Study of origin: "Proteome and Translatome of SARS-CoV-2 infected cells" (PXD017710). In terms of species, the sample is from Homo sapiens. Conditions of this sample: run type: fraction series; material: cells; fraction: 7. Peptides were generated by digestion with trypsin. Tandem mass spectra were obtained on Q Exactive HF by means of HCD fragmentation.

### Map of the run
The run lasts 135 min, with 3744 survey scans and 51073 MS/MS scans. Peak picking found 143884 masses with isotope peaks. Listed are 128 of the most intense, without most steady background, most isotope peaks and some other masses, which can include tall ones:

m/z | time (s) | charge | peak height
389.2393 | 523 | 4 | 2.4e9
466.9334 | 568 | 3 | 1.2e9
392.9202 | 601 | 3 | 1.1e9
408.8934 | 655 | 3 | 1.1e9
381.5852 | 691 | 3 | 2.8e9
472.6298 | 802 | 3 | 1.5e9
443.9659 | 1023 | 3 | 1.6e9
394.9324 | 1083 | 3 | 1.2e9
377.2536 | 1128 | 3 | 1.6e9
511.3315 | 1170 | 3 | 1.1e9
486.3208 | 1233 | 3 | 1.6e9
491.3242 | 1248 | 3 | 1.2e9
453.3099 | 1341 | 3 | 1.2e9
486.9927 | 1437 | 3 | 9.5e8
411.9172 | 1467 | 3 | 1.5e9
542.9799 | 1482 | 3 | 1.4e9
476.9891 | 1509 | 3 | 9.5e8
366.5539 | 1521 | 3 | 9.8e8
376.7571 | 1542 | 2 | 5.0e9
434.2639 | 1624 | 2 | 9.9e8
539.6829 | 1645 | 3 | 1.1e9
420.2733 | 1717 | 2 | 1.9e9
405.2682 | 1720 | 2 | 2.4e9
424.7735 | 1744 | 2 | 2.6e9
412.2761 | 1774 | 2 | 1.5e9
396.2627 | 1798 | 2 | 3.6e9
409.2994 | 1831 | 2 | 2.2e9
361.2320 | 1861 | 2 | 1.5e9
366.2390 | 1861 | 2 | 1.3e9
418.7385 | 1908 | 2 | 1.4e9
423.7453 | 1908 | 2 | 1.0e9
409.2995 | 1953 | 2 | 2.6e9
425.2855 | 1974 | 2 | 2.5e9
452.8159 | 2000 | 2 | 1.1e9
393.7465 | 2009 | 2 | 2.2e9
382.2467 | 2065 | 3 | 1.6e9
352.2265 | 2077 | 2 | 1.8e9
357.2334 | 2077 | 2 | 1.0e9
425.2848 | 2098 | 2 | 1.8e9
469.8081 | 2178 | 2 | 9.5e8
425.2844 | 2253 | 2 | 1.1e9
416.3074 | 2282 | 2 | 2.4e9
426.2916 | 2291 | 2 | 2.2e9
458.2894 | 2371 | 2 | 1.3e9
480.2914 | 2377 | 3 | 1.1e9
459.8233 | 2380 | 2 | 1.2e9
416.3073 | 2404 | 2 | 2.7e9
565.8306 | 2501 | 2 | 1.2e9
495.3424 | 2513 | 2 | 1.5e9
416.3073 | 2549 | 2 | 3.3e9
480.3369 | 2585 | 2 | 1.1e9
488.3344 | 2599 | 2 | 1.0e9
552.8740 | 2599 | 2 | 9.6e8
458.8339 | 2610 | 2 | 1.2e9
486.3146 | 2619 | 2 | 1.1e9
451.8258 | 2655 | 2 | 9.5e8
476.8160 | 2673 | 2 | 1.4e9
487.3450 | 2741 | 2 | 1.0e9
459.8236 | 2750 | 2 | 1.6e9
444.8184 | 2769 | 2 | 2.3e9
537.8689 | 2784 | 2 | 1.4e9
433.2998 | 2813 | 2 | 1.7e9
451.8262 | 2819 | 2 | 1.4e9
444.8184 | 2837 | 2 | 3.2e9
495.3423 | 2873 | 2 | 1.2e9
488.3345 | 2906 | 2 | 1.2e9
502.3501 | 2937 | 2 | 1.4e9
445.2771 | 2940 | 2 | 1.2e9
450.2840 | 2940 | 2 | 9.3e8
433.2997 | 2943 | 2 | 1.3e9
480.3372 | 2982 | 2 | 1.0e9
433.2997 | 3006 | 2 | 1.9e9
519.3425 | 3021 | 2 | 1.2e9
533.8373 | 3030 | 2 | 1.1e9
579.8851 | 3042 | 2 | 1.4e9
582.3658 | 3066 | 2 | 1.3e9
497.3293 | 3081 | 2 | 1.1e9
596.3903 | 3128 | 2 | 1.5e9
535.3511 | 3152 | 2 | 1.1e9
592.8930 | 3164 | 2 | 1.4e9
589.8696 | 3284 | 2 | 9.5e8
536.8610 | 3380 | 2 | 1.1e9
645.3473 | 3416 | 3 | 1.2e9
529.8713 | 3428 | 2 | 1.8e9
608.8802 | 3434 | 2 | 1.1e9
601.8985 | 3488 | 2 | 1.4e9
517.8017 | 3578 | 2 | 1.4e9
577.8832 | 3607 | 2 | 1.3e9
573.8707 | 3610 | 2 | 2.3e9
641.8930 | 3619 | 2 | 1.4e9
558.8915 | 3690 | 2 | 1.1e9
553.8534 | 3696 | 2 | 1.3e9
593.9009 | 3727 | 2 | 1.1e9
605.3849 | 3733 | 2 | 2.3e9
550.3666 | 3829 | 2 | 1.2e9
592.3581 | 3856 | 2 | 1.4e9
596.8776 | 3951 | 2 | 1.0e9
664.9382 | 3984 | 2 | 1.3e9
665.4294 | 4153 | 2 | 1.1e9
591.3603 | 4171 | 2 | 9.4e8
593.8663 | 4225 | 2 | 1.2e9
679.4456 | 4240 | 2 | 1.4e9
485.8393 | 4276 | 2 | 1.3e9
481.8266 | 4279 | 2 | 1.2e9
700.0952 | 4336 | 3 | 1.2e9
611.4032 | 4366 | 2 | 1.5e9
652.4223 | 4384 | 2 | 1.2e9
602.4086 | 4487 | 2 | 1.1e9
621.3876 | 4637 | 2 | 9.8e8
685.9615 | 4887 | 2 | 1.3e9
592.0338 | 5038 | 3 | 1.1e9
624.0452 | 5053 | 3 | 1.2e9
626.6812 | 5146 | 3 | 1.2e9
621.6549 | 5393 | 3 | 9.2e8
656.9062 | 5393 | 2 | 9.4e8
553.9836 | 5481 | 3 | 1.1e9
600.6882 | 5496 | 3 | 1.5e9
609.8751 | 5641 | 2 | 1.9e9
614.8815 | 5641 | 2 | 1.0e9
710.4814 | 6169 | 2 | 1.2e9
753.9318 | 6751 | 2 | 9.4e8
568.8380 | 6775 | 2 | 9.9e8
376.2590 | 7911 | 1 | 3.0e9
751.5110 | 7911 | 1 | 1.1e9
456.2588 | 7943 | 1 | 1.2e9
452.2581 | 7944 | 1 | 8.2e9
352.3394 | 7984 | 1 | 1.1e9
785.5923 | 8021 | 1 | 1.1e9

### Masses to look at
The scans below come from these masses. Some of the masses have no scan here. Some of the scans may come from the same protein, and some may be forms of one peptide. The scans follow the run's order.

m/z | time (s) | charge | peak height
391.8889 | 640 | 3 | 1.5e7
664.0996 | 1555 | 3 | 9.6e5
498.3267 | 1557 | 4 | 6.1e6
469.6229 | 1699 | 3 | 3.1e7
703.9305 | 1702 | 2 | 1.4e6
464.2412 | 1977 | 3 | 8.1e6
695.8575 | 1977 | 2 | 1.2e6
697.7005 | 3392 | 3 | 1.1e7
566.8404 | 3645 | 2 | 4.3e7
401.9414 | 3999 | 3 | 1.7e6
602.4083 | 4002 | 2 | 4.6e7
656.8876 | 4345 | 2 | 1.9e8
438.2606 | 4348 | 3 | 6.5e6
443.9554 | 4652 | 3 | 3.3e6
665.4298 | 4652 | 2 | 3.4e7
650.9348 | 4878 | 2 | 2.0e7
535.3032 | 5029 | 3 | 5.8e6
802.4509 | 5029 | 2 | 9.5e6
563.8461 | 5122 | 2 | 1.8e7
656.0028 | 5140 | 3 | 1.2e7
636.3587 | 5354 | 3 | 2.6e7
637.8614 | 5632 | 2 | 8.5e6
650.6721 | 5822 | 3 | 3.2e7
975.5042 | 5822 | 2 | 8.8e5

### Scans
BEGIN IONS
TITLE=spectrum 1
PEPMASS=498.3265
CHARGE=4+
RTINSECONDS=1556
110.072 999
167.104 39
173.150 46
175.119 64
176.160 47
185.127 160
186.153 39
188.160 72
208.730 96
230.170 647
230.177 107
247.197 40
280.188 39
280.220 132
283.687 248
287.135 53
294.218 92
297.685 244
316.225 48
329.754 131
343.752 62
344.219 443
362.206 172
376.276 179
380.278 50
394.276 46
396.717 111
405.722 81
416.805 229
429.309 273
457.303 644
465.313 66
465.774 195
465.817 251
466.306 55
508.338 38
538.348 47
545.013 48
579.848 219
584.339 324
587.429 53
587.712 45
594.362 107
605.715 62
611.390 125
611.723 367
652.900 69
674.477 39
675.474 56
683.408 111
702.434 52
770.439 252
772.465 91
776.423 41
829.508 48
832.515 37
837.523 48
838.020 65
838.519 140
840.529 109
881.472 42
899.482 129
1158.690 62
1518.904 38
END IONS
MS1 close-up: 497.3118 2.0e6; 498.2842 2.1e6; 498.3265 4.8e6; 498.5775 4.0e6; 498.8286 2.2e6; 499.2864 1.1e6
Possible peptides: {"[TMT6plex]-K[TMT6plex]VTQQDVK[TMT6plex]K[TMT6plex]": "good, 90%"}
Peak assignments:
376.28 y1
416.81 y3^2+
538.35 y5^2+
652.90 y7^2+
702.43 y8^2+
587.43 b1
294.22 b1^2+
343.75 b2^2+
394.28 b3^2+
1158.69 b6
579.85 b6^2+
465.31 y4-18^2+
230.17 whole tag

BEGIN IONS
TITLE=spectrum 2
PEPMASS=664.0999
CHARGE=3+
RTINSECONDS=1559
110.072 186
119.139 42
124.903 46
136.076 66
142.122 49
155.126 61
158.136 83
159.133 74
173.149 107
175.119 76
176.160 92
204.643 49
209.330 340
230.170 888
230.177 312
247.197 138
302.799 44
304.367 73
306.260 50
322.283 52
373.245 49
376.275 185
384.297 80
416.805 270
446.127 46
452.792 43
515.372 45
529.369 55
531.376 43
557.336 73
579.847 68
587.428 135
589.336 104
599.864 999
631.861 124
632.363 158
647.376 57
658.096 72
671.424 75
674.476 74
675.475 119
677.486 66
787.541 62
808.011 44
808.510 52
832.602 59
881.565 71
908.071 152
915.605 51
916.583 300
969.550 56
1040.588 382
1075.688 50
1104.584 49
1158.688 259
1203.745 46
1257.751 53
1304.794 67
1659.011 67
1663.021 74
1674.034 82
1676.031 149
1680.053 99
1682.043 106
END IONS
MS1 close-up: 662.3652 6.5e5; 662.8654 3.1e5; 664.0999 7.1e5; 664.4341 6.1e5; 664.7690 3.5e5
Same neutral mass as scan 1, at another charge and at about the same time. Recurring here: scan 1's b1, b6, b6^2+, y1 and y3^2+.
Possible peptides: {"[TMT6plex]-K[TMT6plex]VTQQDVK[TMT6plex]K[TMT6plex]": "firm, 99%"}
Peak assignments:
376.28 y1
832.60 y3
416.81 y3^2+
1075.69 y5
1203.75 y6
1304.79 y7
587.43 b1
787.54 b3
915.61 b4
1158.69 b6
579.85 b6^2+
1257.75 b7
808.01 b8^2+
658.10 precursor-18^3+
230.17 whole tag
808.51 b8^2+ isotope

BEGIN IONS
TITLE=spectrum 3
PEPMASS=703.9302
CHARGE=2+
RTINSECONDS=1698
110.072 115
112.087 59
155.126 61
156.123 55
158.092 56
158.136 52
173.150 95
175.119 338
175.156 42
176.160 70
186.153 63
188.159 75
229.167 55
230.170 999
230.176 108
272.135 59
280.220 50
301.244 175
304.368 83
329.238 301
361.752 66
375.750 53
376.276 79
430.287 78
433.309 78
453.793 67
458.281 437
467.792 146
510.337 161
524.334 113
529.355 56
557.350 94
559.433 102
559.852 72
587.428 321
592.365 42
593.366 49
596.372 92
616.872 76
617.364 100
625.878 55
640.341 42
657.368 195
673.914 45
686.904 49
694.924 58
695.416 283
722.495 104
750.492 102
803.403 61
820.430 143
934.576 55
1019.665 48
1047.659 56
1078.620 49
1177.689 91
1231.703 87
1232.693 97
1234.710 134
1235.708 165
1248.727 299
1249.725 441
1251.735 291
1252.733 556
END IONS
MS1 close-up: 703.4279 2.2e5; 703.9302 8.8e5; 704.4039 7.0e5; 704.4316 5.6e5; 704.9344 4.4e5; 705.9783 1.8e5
Possible peptides: {"[TMT6plex]-K[TMT6plex]YPSLANR": "firm, 98%"}
Peak assignments:
175.12 y1
657.37 y6
820.43 y7
587.43 b1
750.49 b2
934.58 b4
467.79 b4^2+
1047.66 b5
524.33 b5^2+
559.85 b6^2+
616.87 b7^2+
158.09 y1-17
272.14 y2-17
640.34 y6-17
803.40 y7-17
559.43 a1
722.50 a2
1019.67 a5
694.92 precursor-18^2+
695.42 precursor-17^2+
112.09 imm. R-17
230.17 whole tag

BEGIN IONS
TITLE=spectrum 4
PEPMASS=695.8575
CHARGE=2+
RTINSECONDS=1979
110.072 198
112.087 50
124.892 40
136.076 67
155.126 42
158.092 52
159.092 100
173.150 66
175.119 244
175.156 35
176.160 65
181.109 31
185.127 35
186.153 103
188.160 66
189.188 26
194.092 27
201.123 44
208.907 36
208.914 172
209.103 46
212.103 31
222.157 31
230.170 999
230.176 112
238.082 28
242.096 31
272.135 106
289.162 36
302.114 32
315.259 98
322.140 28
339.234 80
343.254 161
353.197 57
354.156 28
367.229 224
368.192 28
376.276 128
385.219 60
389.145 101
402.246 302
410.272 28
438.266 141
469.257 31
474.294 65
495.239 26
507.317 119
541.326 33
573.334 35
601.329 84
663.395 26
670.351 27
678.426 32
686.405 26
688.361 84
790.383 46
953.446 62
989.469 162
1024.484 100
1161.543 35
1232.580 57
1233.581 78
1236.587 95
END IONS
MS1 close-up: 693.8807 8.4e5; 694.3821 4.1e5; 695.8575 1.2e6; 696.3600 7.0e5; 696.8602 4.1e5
Possible peptides: {"[TMT6plex]-HAYSWDINR": "firm, 99%"}
Peak assignments:
175.12 y1
289.16 y2
402.25 y3
790.38 y6
953.45 y7
1024.48 y8
367.23 b1
438.27 b2
601.33 b3
688.36 b4
989.47 b6
495.24 b6^2+
158.09 y1-17
272.14 y2-17
385.22 y3-17
670.35 b4-18
339.23 a1
410.27 a2
573.33 a3
302.11 int(WD)
322.14 int(AYS)
389.15 int(SWD)
110.07 imm. H
112.09 imm. R-17
136.08 imm. Y
159.09 imm. W
230.17 whole tag

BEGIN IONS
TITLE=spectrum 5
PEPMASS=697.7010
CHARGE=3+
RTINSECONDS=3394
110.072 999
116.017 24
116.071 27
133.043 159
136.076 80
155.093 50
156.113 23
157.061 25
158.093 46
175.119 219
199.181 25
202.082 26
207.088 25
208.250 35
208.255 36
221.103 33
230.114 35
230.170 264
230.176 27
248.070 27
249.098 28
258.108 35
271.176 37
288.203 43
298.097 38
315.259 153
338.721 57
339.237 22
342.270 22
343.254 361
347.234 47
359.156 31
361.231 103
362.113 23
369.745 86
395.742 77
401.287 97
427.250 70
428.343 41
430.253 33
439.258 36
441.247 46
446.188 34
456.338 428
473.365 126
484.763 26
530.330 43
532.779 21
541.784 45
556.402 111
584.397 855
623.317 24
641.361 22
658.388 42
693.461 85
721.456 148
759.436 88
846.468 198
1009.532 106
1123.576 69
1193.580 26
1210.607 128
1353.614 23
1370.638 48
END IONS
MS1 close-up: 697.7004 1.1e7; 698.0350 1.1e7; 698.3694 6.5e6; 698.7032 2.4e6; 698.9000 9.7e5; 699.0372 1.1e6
Possible peptides: {"[TMT6plex]-IIQHC[Carbamidomethyl]SNYSTQELLR": "firm, 99%"}
Peak assignments:
175.12 y1
288.20 y2
401.29 y3
530.33 y4
658.39 y5
759.44 y6
846.47 y7
1009.53 y8
1123.58 y9
1210.61 y10
1370.64 y11
343.25 b1
456.34 b2
584.40 b3
721.46 b4
361.23 b4^2+
441.25 b5^2+
484.76 b6^2+
541.78 b7^2+
623.32 b8^2+
158.09 y1-17
271.18 y2-17
641.36 y5-17
1193.58 y10-17
1353.61 y11-17
532.78 b7-18^2+
315.26 a1
428.34 a2
556.40 a3
693.46 a4
202.08 int(SN)
230.11 int(TQ)
248.07 int(C[Carbamidomethyl]S)
258.11 int(QE)
298.10 int(HC[Carbamidomethyl])
359.16 int(TQE)
362.11 int(C[Carbamidomethyl]SN)
446.19 int(STQE)
110.07 imm. H
133.04 imm. C(cam)
136.08 imm. Y
230.17 whole tag

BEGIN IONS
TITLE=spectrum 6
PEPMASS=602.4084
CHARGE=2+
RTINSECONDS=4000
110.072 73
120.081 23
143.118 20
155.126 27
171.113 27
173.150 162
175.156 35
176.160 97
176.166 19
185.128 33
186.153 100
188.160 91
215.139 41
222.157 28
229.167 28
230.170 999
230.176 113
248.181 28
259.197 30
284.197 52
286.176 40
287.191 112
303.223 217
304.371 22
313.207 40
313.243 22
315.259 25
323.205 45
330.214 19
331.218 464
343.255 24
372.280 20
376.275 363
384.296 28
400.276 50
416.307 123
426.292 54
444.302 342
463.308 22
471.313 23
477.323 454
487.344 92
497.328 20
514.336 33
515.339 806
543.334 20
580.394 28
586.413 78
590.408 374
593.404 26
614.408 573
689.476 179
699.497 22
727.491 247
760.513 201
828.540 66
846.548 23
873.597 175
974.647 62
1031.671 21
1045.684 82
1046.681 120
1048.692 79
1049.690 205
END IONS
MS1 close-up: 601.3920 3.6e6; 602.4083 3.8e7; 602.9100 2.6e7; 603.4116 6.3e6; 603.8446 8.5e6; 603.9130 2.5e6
Possible peptides: {"[TMT6plex]-TLAVITK[TMT6plex]": "firm, 99%"}
Peak assignments:
376.28 y1
477.32 y2
590.41 y3
689.48 y4
760.51 y5
873.60 y6
331.22 b1
444.30 b2
515.34 b3
614.41 b4
727.49 b5
828.54 b6
426.29 b2-18
497.33 b3-18
303.22 a1
416.31 a2
487.34 a3
586.41 a4
699.50 a5
593.40 precursor-18^2+
143.12 int(AV-28)
171.11 int(AV)
185.13 int(LA)
215.14 int(IT)
284.20 int(LAV)
230.17 whole tag

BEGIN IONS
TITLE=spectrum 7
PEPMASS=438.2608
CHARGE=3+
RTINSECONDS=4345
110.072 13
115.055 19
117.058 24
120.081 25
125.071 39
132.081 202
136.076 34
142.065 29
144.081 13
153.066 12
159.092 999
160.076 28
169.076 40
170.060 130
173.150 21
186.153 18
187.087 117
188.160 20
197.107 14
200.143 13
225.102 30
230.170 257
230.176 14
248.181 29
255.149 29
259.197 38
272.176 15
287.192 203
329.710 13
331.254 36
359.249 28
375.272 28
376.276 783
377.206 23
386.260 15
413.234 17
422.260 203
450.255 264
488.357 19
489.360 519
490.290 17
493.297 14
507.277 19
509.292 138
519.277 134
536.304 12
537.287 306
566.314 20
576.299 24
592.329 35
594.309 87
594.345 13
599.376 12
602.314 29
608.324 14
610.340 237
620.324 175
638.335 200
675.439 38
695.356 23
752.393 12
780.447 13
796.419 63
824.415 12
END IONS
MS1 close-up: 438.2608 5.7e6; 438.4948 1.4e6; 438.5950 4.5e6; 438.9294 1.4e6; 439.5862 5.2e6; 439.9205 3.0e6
Possible peptides: {"[TMT6plex]-GYSTWLK[TMT6plex]": "firm, 99%"}
Peak assignments:
376.28 y1
489.36 y2
675.44 y3
287.19 b1
450.26 b2
537.29 b3
638.34 b4
824.42 b5
359.25 y1-17
329.71 y3-17^2+
519.28 b3-18
620.32 b4-18
259.20 a1
422.26 a2
509.29 a3
610.34 a4
796.42 a5
136.08 imm. Y
159.09 imm. W
230.17 whole tag

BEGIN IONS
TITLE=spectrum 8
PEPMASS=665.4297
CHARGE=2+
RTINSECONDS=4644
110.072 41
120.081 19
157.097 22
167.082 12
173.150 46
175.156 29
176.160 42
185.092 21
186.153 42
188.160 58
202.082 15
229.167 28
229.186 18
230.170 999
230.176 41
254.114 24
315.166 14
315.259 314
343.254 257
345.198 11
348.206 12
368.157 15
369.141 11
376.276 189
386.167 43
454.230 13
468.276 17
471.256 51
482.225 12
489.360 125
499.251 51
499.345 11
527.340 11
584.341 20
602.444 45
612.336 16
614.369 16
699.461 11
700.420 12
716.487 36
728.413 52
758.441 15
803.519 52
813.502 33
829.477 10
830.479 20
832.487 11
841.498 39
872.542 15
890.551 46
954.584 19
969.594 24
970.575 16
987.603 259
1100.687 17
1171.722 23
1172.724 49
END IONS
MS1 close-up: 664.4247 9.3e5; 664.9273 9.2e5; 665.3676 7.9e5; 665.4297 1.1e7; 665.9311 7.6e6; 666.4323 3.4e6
Possible peptides: {"[TMT6plex]-LPSSNLLK[TMT6plex]": "firm, 99%"}
Peak assignments:
376.28 y1
489.36 y2
602.44 y3
716.49 y4
803.52 y5
890.55 y6
987.60 y7
343.25 b1
527.34 b3
614.37 b4
728.41 b5
841.50 b6
954.58 b7
699.46 y4-17
872.54 y6-18
969.59 y7-18
970.58 y7-17
315.26 a1
499.35 a3
700.42 a5
813.50 a6
157.10 int(PS-28)
167.08 int(PS-18)
185.09 int(PS)
202.08 int(SN)
315.17 int(SNL)
386.17 int(PSSN)
499.25 int(PSSNL)
612.34 int(PSSNLL)
230.17 whole tag

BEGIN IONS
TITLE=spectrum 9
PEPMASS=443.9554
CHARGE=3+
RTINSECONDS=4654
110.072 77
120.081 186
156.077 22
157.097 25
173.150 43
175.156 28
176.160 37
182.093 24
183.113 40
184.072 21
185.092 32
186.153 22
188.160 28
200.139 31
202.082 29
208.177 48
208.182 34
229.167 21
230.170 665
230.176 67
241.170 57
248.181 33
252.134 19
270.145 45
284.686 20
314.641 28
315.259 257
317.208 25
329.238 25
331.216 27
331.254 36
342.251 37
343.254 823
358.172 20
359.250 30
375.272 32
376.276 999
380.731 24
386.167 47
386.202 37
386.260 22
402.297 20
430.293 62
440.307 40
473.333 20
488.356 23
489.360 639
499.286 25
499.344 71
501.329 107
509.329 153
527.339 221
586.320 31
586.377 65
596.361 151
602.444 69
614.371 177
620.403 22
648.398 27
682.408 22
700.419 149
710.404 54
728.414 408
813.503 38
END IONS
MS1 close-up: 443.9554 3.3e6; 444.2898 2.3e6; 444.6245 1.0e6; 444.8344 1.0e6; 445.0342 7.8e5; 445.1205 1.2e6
The same neutral mass as scan 8, in a different charge state and at about the same time. Recurring here: that scan's b1, b3, b4, b5, y1, y2 and y3.
Possible peptides: {"[TMT6plex]-LPSSNLLK[TMT6plex]": "firm, 99%"}
Peak assignments:
376.28 y1
489.36 y2
602.44 y3
343.25 b1
440.31 b2
527.34 b3
614.37 b4
728.41 b5
359.25 y1-17
509.33 b3-18
596.36 b4-18
710.40 b5-18
315.26 a1
499.34 a3
586.38 a4
700.42 a5
157.10 int(PS-28)
184.07 int(SN-18)
185.09 int(PS)
202.08 int(SN)
386.17 int(PSSN)
230.17 whole tag

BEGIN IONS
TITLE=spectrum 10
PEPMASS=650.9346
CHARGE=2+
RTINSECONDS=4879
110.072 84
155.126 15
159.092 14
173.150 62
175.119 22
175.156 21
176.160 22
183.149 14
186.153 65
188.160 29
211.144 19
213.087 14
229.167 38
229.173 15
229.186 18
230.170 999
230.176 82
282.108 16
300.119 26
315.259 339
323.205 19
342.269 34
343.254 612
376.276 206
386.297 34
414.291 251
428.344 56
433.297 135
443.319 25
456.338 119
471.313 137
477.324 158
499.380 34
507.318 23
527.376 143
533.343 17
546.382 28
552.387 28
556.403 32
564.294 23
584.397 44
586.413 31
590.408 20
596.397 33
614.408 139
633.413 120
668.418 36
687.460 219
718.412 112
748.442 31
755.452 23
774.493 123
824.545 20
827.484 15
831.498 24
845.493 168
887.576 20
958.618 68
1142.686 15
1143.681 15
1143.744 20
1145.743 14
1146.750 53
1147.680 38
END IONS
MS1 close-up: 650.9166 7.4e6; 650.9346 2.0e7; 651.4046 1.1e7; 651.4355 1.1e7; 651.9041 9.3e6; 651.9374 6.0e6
Possible peptides: {"[TMT6plex]-IALSPITK[TMT6plex]": "firm, 99%"}
Peak assignments:
376.28 y1
477.32 y2
590.41 y3
687.46 y4
774.49 y5
887.58 y6
958.62 y7
343.25 b1
414.29 b2
527.38 b3
614.41 b4
824.55 b6
596.40 b4-18
315.26 a1
386.30 a2
499.38 a3
586.41 a4
183.15 int(PI-28)
211.14 int(PI)
230.17 whole tag

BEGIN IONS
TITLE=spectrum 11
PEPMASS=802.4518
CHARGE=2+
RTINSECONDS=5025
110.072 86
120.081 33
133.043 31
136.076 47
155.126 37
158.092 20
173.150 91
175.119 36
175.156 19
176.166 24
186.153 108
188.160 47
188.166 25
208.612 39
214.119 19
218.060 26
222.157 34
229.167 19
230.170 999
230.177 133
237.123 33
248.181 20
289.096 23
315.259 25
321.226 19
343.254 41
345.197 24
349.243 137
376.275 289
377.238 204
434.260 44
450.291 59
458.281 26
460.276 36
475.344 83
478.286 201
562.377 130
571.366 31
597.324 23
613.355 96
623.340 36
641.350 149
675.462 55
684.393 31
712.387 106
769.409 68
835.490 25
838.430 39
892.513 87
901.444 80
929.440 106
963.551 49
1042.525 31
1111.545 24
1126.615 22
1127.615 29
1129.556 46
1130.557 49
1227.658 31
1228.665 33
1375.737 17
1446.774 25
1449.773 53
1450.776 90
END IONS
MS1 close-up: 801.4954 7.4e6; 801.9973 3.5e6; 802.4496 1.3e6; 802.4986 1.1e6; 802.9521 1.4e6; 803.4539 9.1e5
Possible peptides: {"[TMT6plex]-FTYAGC[Carbamidomethyl]LSVK[TMT6plex]": "firm, 99%"}
Peak assignments:
376.28 y1
475.34 y2
562.38 y3
675.46 y4
835.49 y5
892.51 y6
963.55 y7
1126.62 y8
1227.66 y9
377.24 b1
478.29 b2
641.35 b3
712.39 b4
769.41 b5
929.44 b6
1042.53 b7
1129.56 b8
460.28 b2-18
623.34 b3-18
1111.55 b8-18
349.24 a1
450.29 a2
613.36 a3
684.39 a4
901.44 a6
218.06 int(GC[Carbamidomethyl])
289.10 int(AGC[Carbamidomethyl])
120.08 imm. F
133.04 imm. C(cam)
136.08 imm. Y
230.17 whole tag
1127.62 y8 isotope
1130.56 b8 isotope
1228.67 y9 isotope

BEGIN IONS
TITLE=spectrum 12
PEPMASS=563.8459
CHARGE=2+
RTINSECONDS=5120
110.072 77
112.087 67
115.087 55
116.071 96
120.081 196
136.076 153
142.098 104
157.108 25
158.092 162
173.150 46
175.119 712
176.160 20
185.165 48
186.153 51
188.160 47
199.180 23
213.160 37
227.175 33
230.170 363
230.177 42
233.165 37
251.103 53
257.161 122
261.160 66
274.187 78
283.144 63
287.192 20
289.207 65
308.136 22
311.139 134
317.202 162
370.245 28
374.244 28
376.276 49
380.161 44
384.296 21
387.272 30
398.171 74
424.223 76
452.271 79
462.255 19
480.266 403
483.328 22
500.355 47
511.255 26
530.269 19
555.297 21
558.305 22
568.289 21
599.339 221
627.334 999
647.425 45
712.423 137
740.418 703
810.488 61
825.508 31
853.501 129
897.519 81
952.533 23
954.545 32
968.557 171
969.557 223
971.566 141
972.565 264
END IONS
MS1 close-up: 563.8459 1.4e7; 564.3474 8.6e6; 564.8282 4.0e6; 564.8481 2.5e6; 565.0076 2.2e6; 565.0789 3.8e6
Possible peptides: {"[TMT6plex]-SYFLIVR": "firm, 99%"}
Peak assignments:
175.12 y1
274.19 y2
387.27 y3
500.36 y4
647.43 y5
810.49 y6
317.20 b1
480.27 b2
627.33 b3
740.42 b4
853.50 b5
157.11 y1-18
158.09 y1-17
257.16 y2-17
370.25 y3-17
483.33 y4-17
462.26 b2-18
289.21 a1
452.27 a2
599.34 a3
712.42 a4
825.51 a5
185.17 int(IV-28)
199.18 int(LI-28)
213.16 int(IV)
227.18 int(LI)
233.17 int(FL-28)
261.16 int(FL)
283.14 int(YF-28)
311.14 int(YF)
374.24 int(FLI)
424.22 int(YFL)
112.09 imm. R-17
120.08 imm. F
136.08 imm. Y
230.17 whole tag

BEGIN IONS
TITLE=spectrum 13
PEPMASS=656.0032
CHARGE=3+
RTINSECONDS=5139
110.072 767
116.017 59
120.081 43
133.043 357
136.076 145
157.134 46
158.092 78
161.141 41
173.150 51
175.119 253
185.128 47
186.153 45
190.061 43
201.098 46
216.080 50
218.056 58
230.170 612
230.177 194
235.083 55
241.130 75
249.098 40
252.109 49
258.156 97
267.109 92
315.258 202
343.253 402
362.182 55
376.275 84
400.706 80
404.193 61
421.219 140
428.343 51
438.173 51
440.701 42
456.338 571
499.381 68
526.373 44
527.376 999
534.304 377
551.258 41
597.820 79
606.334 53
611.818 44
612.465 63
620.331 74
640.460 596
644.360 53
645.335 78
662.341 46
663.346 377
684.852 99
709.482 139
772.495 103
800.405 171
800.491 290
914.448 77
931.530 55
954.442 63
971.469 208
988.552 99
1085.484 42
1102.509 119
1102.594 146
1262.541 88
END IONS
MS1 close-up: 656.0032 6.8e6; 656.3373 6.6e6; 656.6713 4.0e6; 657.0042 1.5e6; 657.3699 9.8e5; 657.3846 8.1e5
Possible peptides: {"[TMT6plex]-ILALC[Carbamidomethyl]MGNHELYM[Oxidation]R": "firm, 99%"}
Peak assignments:
175.12 y1
343.25 b1
456.34 b2
527.38 b3
640.46 b4
800.49 b5
931.53 b6
988.55 b7
1102.59 b8
620.33 b9^2+
684.85 b10^2+
158.09 y1-17
258.16 y2-64
421.22 y3-64
534.30 y4-64
663.35 y5-64
800.41 y6-64
914.45 y7-64
971.47 y8-64
1102.51 y9-64
1262.54 y10-64
611.82 b9-17^2+
315.26 a1
428.34 a2
499.38 a3
612.47 a4
772.50 a5
157.13 int(LA-28)
185.13 int(LA)
249.10 int(HE-18)
252.11 int(NH)
267.11 int(HE)
438.17 int(GNHE)
110.07 imm. H
133.04 imm. C(cam)
136.08 imm. Y
230.17 whole tag

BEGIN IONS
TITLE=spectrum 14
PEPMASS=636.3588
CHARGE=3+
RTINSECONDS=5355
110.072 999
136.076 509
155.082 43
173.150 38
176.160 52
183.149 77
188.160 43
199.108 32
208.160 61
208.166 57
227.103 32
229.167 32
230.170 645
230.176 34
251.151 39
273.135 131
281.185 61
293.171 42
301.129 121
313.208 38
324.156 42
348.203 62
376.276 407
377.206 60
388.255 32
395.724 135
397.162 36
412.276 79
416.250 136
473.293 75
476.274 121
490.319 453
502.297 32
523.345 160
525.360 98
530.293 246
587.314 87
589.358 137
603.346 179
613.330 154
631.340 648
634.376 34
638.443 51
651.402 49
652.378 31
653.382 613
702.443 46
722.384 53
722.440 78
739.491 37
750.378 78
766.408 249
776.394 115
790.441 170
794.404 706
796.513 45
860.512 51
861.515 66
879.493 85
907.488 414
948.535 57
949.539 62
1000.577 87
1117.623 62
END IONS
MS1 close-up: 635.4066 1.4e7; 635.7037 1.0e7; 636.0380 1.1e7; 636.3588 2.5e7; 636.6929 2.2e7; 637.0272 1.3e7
Possible peptides: {"[TMT6plex]-WNTYIPLHYNK[TMT6plex]": "firm, 99%"}
Peak assignments:
376.28 y1
490.32 y2
653.38 y3
790.44 y4
395.72 y4^2+
1000.58 y6
416.25 b1
530.29 b2
631.34 b3
794.40 b4
907.49 b5
1117.62 b7
473.29 y2-17
613.33 b3-18
776.39 b4-18
388.26 a1
502.30 a2
603.35 a3
766.41 a4
879.49 a5
251.15 int(LH)
273.14 int(HY-28)
301.13 int(HY)
348.20 int(PLH)
110.07 imm. H
136.08 imm. Y
230.17 whole tag
Probable co-eluting peptide: [TMT6plex]-M[Oxidation]VIITGPPEAQFK[TMT6plex], 3+, precursor 635.70. Ions: b2 476.27, y2 523.35, b3 589.36, y3 651.40, b4 702.44, y4 722.44, b6 860.51, y6 948.54

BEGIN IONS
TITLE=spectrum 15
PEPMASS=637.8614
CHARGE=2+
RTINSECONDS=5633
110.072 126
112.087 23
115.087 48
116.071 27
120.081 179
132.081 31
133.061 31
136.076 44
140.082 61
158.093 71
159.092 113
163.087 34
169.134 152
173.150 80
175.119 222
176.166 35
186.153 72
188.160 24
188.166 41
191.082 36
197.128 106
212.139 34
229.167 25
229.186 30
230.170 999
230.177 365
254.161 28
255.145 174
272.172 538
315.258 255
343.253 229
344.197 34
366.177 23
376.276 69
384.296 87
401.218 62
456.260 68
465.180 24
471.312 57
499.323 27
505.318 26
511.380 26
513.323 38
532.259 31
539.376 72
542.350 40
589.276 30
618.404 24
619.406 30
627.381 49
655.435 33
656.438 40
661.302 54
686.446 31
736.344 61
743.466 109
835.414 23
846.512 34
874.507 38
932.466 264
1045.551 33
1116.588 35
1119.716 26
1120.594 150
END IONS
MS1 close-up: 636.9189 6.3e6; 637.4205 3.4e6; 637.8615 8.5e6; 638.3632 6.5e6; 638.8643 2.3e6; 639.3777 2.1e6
Possible peptides: {"[TMT6plex]-LPVFGMEPR": "firm, 99%"}
Peak assignments:
175.12 y1
272.17 y2
401.22 y3
532.26 y4
589.28 y5
736.34 y6
835.41 y7
932.47 y8
343.25 b1
539.38 b3
686.45 b4
743.47 b5
874.51 b6
158.09 y1-17
254.16 y2-18
255.15 y2-17
315.26 a1
511.38 a3
846.51 a6
169.13 int(PV-28)
197.13 int(PV)
344.20 int(PVF)
465.18 int(FGME)
661.30 int(PVFGME)
112.09 imm. R-17
120.08 imm. F
230.17 whole tag

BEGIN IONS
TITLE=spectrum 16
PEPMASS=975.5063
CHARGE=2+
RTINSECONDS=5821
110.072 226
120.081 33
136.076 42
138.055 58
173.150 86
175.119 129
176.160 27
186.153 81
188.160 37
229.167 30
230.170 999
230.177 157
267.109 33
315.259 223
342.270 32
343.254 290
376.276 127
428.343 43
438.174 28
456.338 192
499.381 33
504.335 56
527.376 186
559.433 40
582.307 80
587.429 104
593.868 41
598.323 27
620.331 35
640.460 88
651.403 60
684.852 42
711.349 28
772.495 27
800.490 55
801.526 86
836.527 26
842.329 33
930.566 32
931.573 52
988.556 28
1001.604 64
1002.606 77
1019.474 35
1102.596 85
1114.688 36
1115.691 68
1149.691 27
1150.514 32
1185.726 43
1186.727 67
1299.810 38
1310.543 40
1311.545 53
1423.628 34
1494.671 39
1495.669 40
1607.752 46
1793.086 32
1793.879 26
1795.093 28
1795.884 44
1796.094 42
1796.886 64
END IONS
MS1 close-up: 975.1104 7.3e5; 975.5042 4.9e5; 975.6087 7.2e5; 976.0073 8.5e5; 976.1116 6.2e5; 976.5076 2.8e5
Against scan 13, this peptide measures about 15.99 Da lighter. Shared peaks include scan 13's b3, b4, b5, b7, b8, b9^2+, b10^2+ and y1.
Possible peptides: {"[TMT6plex]-ILALC[Carbamidomethyl]MGNHELYMR": "firm, 99%"}
Peak assignments:
175.12 y1
582.31 y4
711.35 y5
1019.47 y8
1150.51 y9
1310.54 y10
1423.63 y11
1494.67 y12
1607.75 y13
343.25 b1
456.34 b2
527.38 b3
640.46 b4
800.49 b5
988.56 b7
1102.60 b8
620.33 b9^2+
684.85 b10^2+
315.26 a1
428.34 a2
499.38 a3
772.50 a5
438.17 int(GNHE)
110.07 imm. H
136.08 imm. Y
230.17 whole tag
1311.55 y10 isotope
1495.67 y12 isotope
Probable co-eluting peptide: [TMT6plex]-K[TMT6plex]VDEAIALFQK[TMT6plex], 2+, precursor 975.11. Ions: y1 376.28, y2 504.34, y3 651.40, b3 801.53, b4 930.57, b5 1001.60, b6 1114.69, b7 1185.73

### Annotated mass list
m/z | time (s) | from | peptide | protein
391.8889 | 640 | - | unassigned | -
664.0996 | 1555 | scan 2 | [TMT6plex]-K[TMT6plex]VTQQDVK[TMT6plex]K[TMT6plex] | RDX
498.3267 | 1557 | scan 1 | [TMT6plex]-K[TMT6plex]VTQQDVK[TMT6plex]K[TMT6plex] | RDX
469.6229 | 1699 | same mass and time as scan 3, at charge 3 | [TMT6plex]-K[TMT6plex]YPSLANR | DNM1L
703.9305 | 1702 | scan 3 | [TMT6plex]-K[TMT6plex]YPSLANR | DNM1L
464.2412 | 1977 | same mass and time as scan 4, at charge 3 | [TMT6plex]-HAYSWDINR | NUP133
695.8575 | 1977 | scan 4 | [TMT6plex]-HAYSWDINR | NUP133
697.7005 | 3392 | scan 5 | [TMT6plex]-IIQHC[Carbamidomethyl]SNYSTQELLR | DNM1L
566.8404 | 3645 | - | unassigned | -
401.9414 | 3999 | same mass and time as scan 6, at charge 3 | [TMT6plex]-TLAVITK[TMT6plex] | DNM1L
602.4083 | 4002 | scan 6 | [TMT6plex]-TLAVITK[TMT6plex] | DNM1L
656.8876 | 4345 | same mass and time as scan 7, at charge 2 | [TMT6plex]-GYSTWLK[TMT6plex] | RDX
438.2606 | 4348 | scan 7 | [TMT6plex]-GYSTWLK[TMT6plex] | RDX
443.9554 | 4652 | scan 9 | [TMT6plex]-LPSSNLLK[TMT6plex] | STBD1
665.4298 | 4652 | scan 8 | [TMT6plex]-LPSSNLLK[TMT6plex] | STBD1
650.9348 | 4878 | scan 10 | [TMT6plex]-IALSPITK[TMT6plex] | NUP133
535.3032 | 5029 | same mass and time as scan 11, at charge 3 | [TMT6plex]-FTYAGC[Carbamidomethyl]LSVK[TMT6plex] | CCN1
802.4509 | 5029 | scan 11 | [TMT6plex]-FTYAGC[Carbamidomethyl]LSVK[TMT6plex] | CCN1
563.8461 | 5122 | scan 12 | [TMT6plex]-SYFLIVR | DNM1L
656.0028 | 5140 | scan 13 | [TMT6plex]-ILALC[Carbamidomethyl]MGNHELYM[Oxidation]R | RDX (or a close relative)
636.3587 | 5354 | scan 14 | [TMT6plex]-WNTYIPLHYNK[TMT6plex] | STBD1
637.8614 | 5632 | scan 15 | [TMT6plex]-LPVFGMEPR | CCN1
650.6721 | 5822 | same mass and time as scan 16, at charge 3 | [TMT6plex]-ILALC[Carbamidomethyl]MGNHELYMR | RDX (or a close relative)
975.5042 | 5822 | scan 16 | [TMT6plex]-ILALC[Carbamidomethyl]MGNHELYMR | RDX (or a close relative)

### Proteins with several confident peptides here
- Scans 1, 2, 7, 13 and 16: 3 peptides of Radixin (RDX, P35241). These scans cover residues 54-60, 64-72 and 280-293 of its 583 residues. 1 of the peptides could also come from a close relative.
- Scans 3, 5, 6 and 12: 4 peptides of Dynamin-1-like protein (DNM1L, O00429). These scans cover residues 210-216, 272-279, 442-456 and 653-659 of its 736 residues.
- Scans 4 and 10: 2 peptides of Nuclear pore complex protein Nup133 (NUP133, Q8WUM0). These scans cover residues 128-135 and 306-314 of its 1156 residues.
- Scans 8, 9 and 14: 2 peptides of Starch-binding domain-containing protein 1 (STBD1, O95210). These scans cover residues 173-180 and 293-303 of its 358 residues.
- Scans 11 and 15: 2 peptides of CCN family member 1 (CCN1, O00622). These scans cover residues 210-218 and 298-307 of its 381 residues.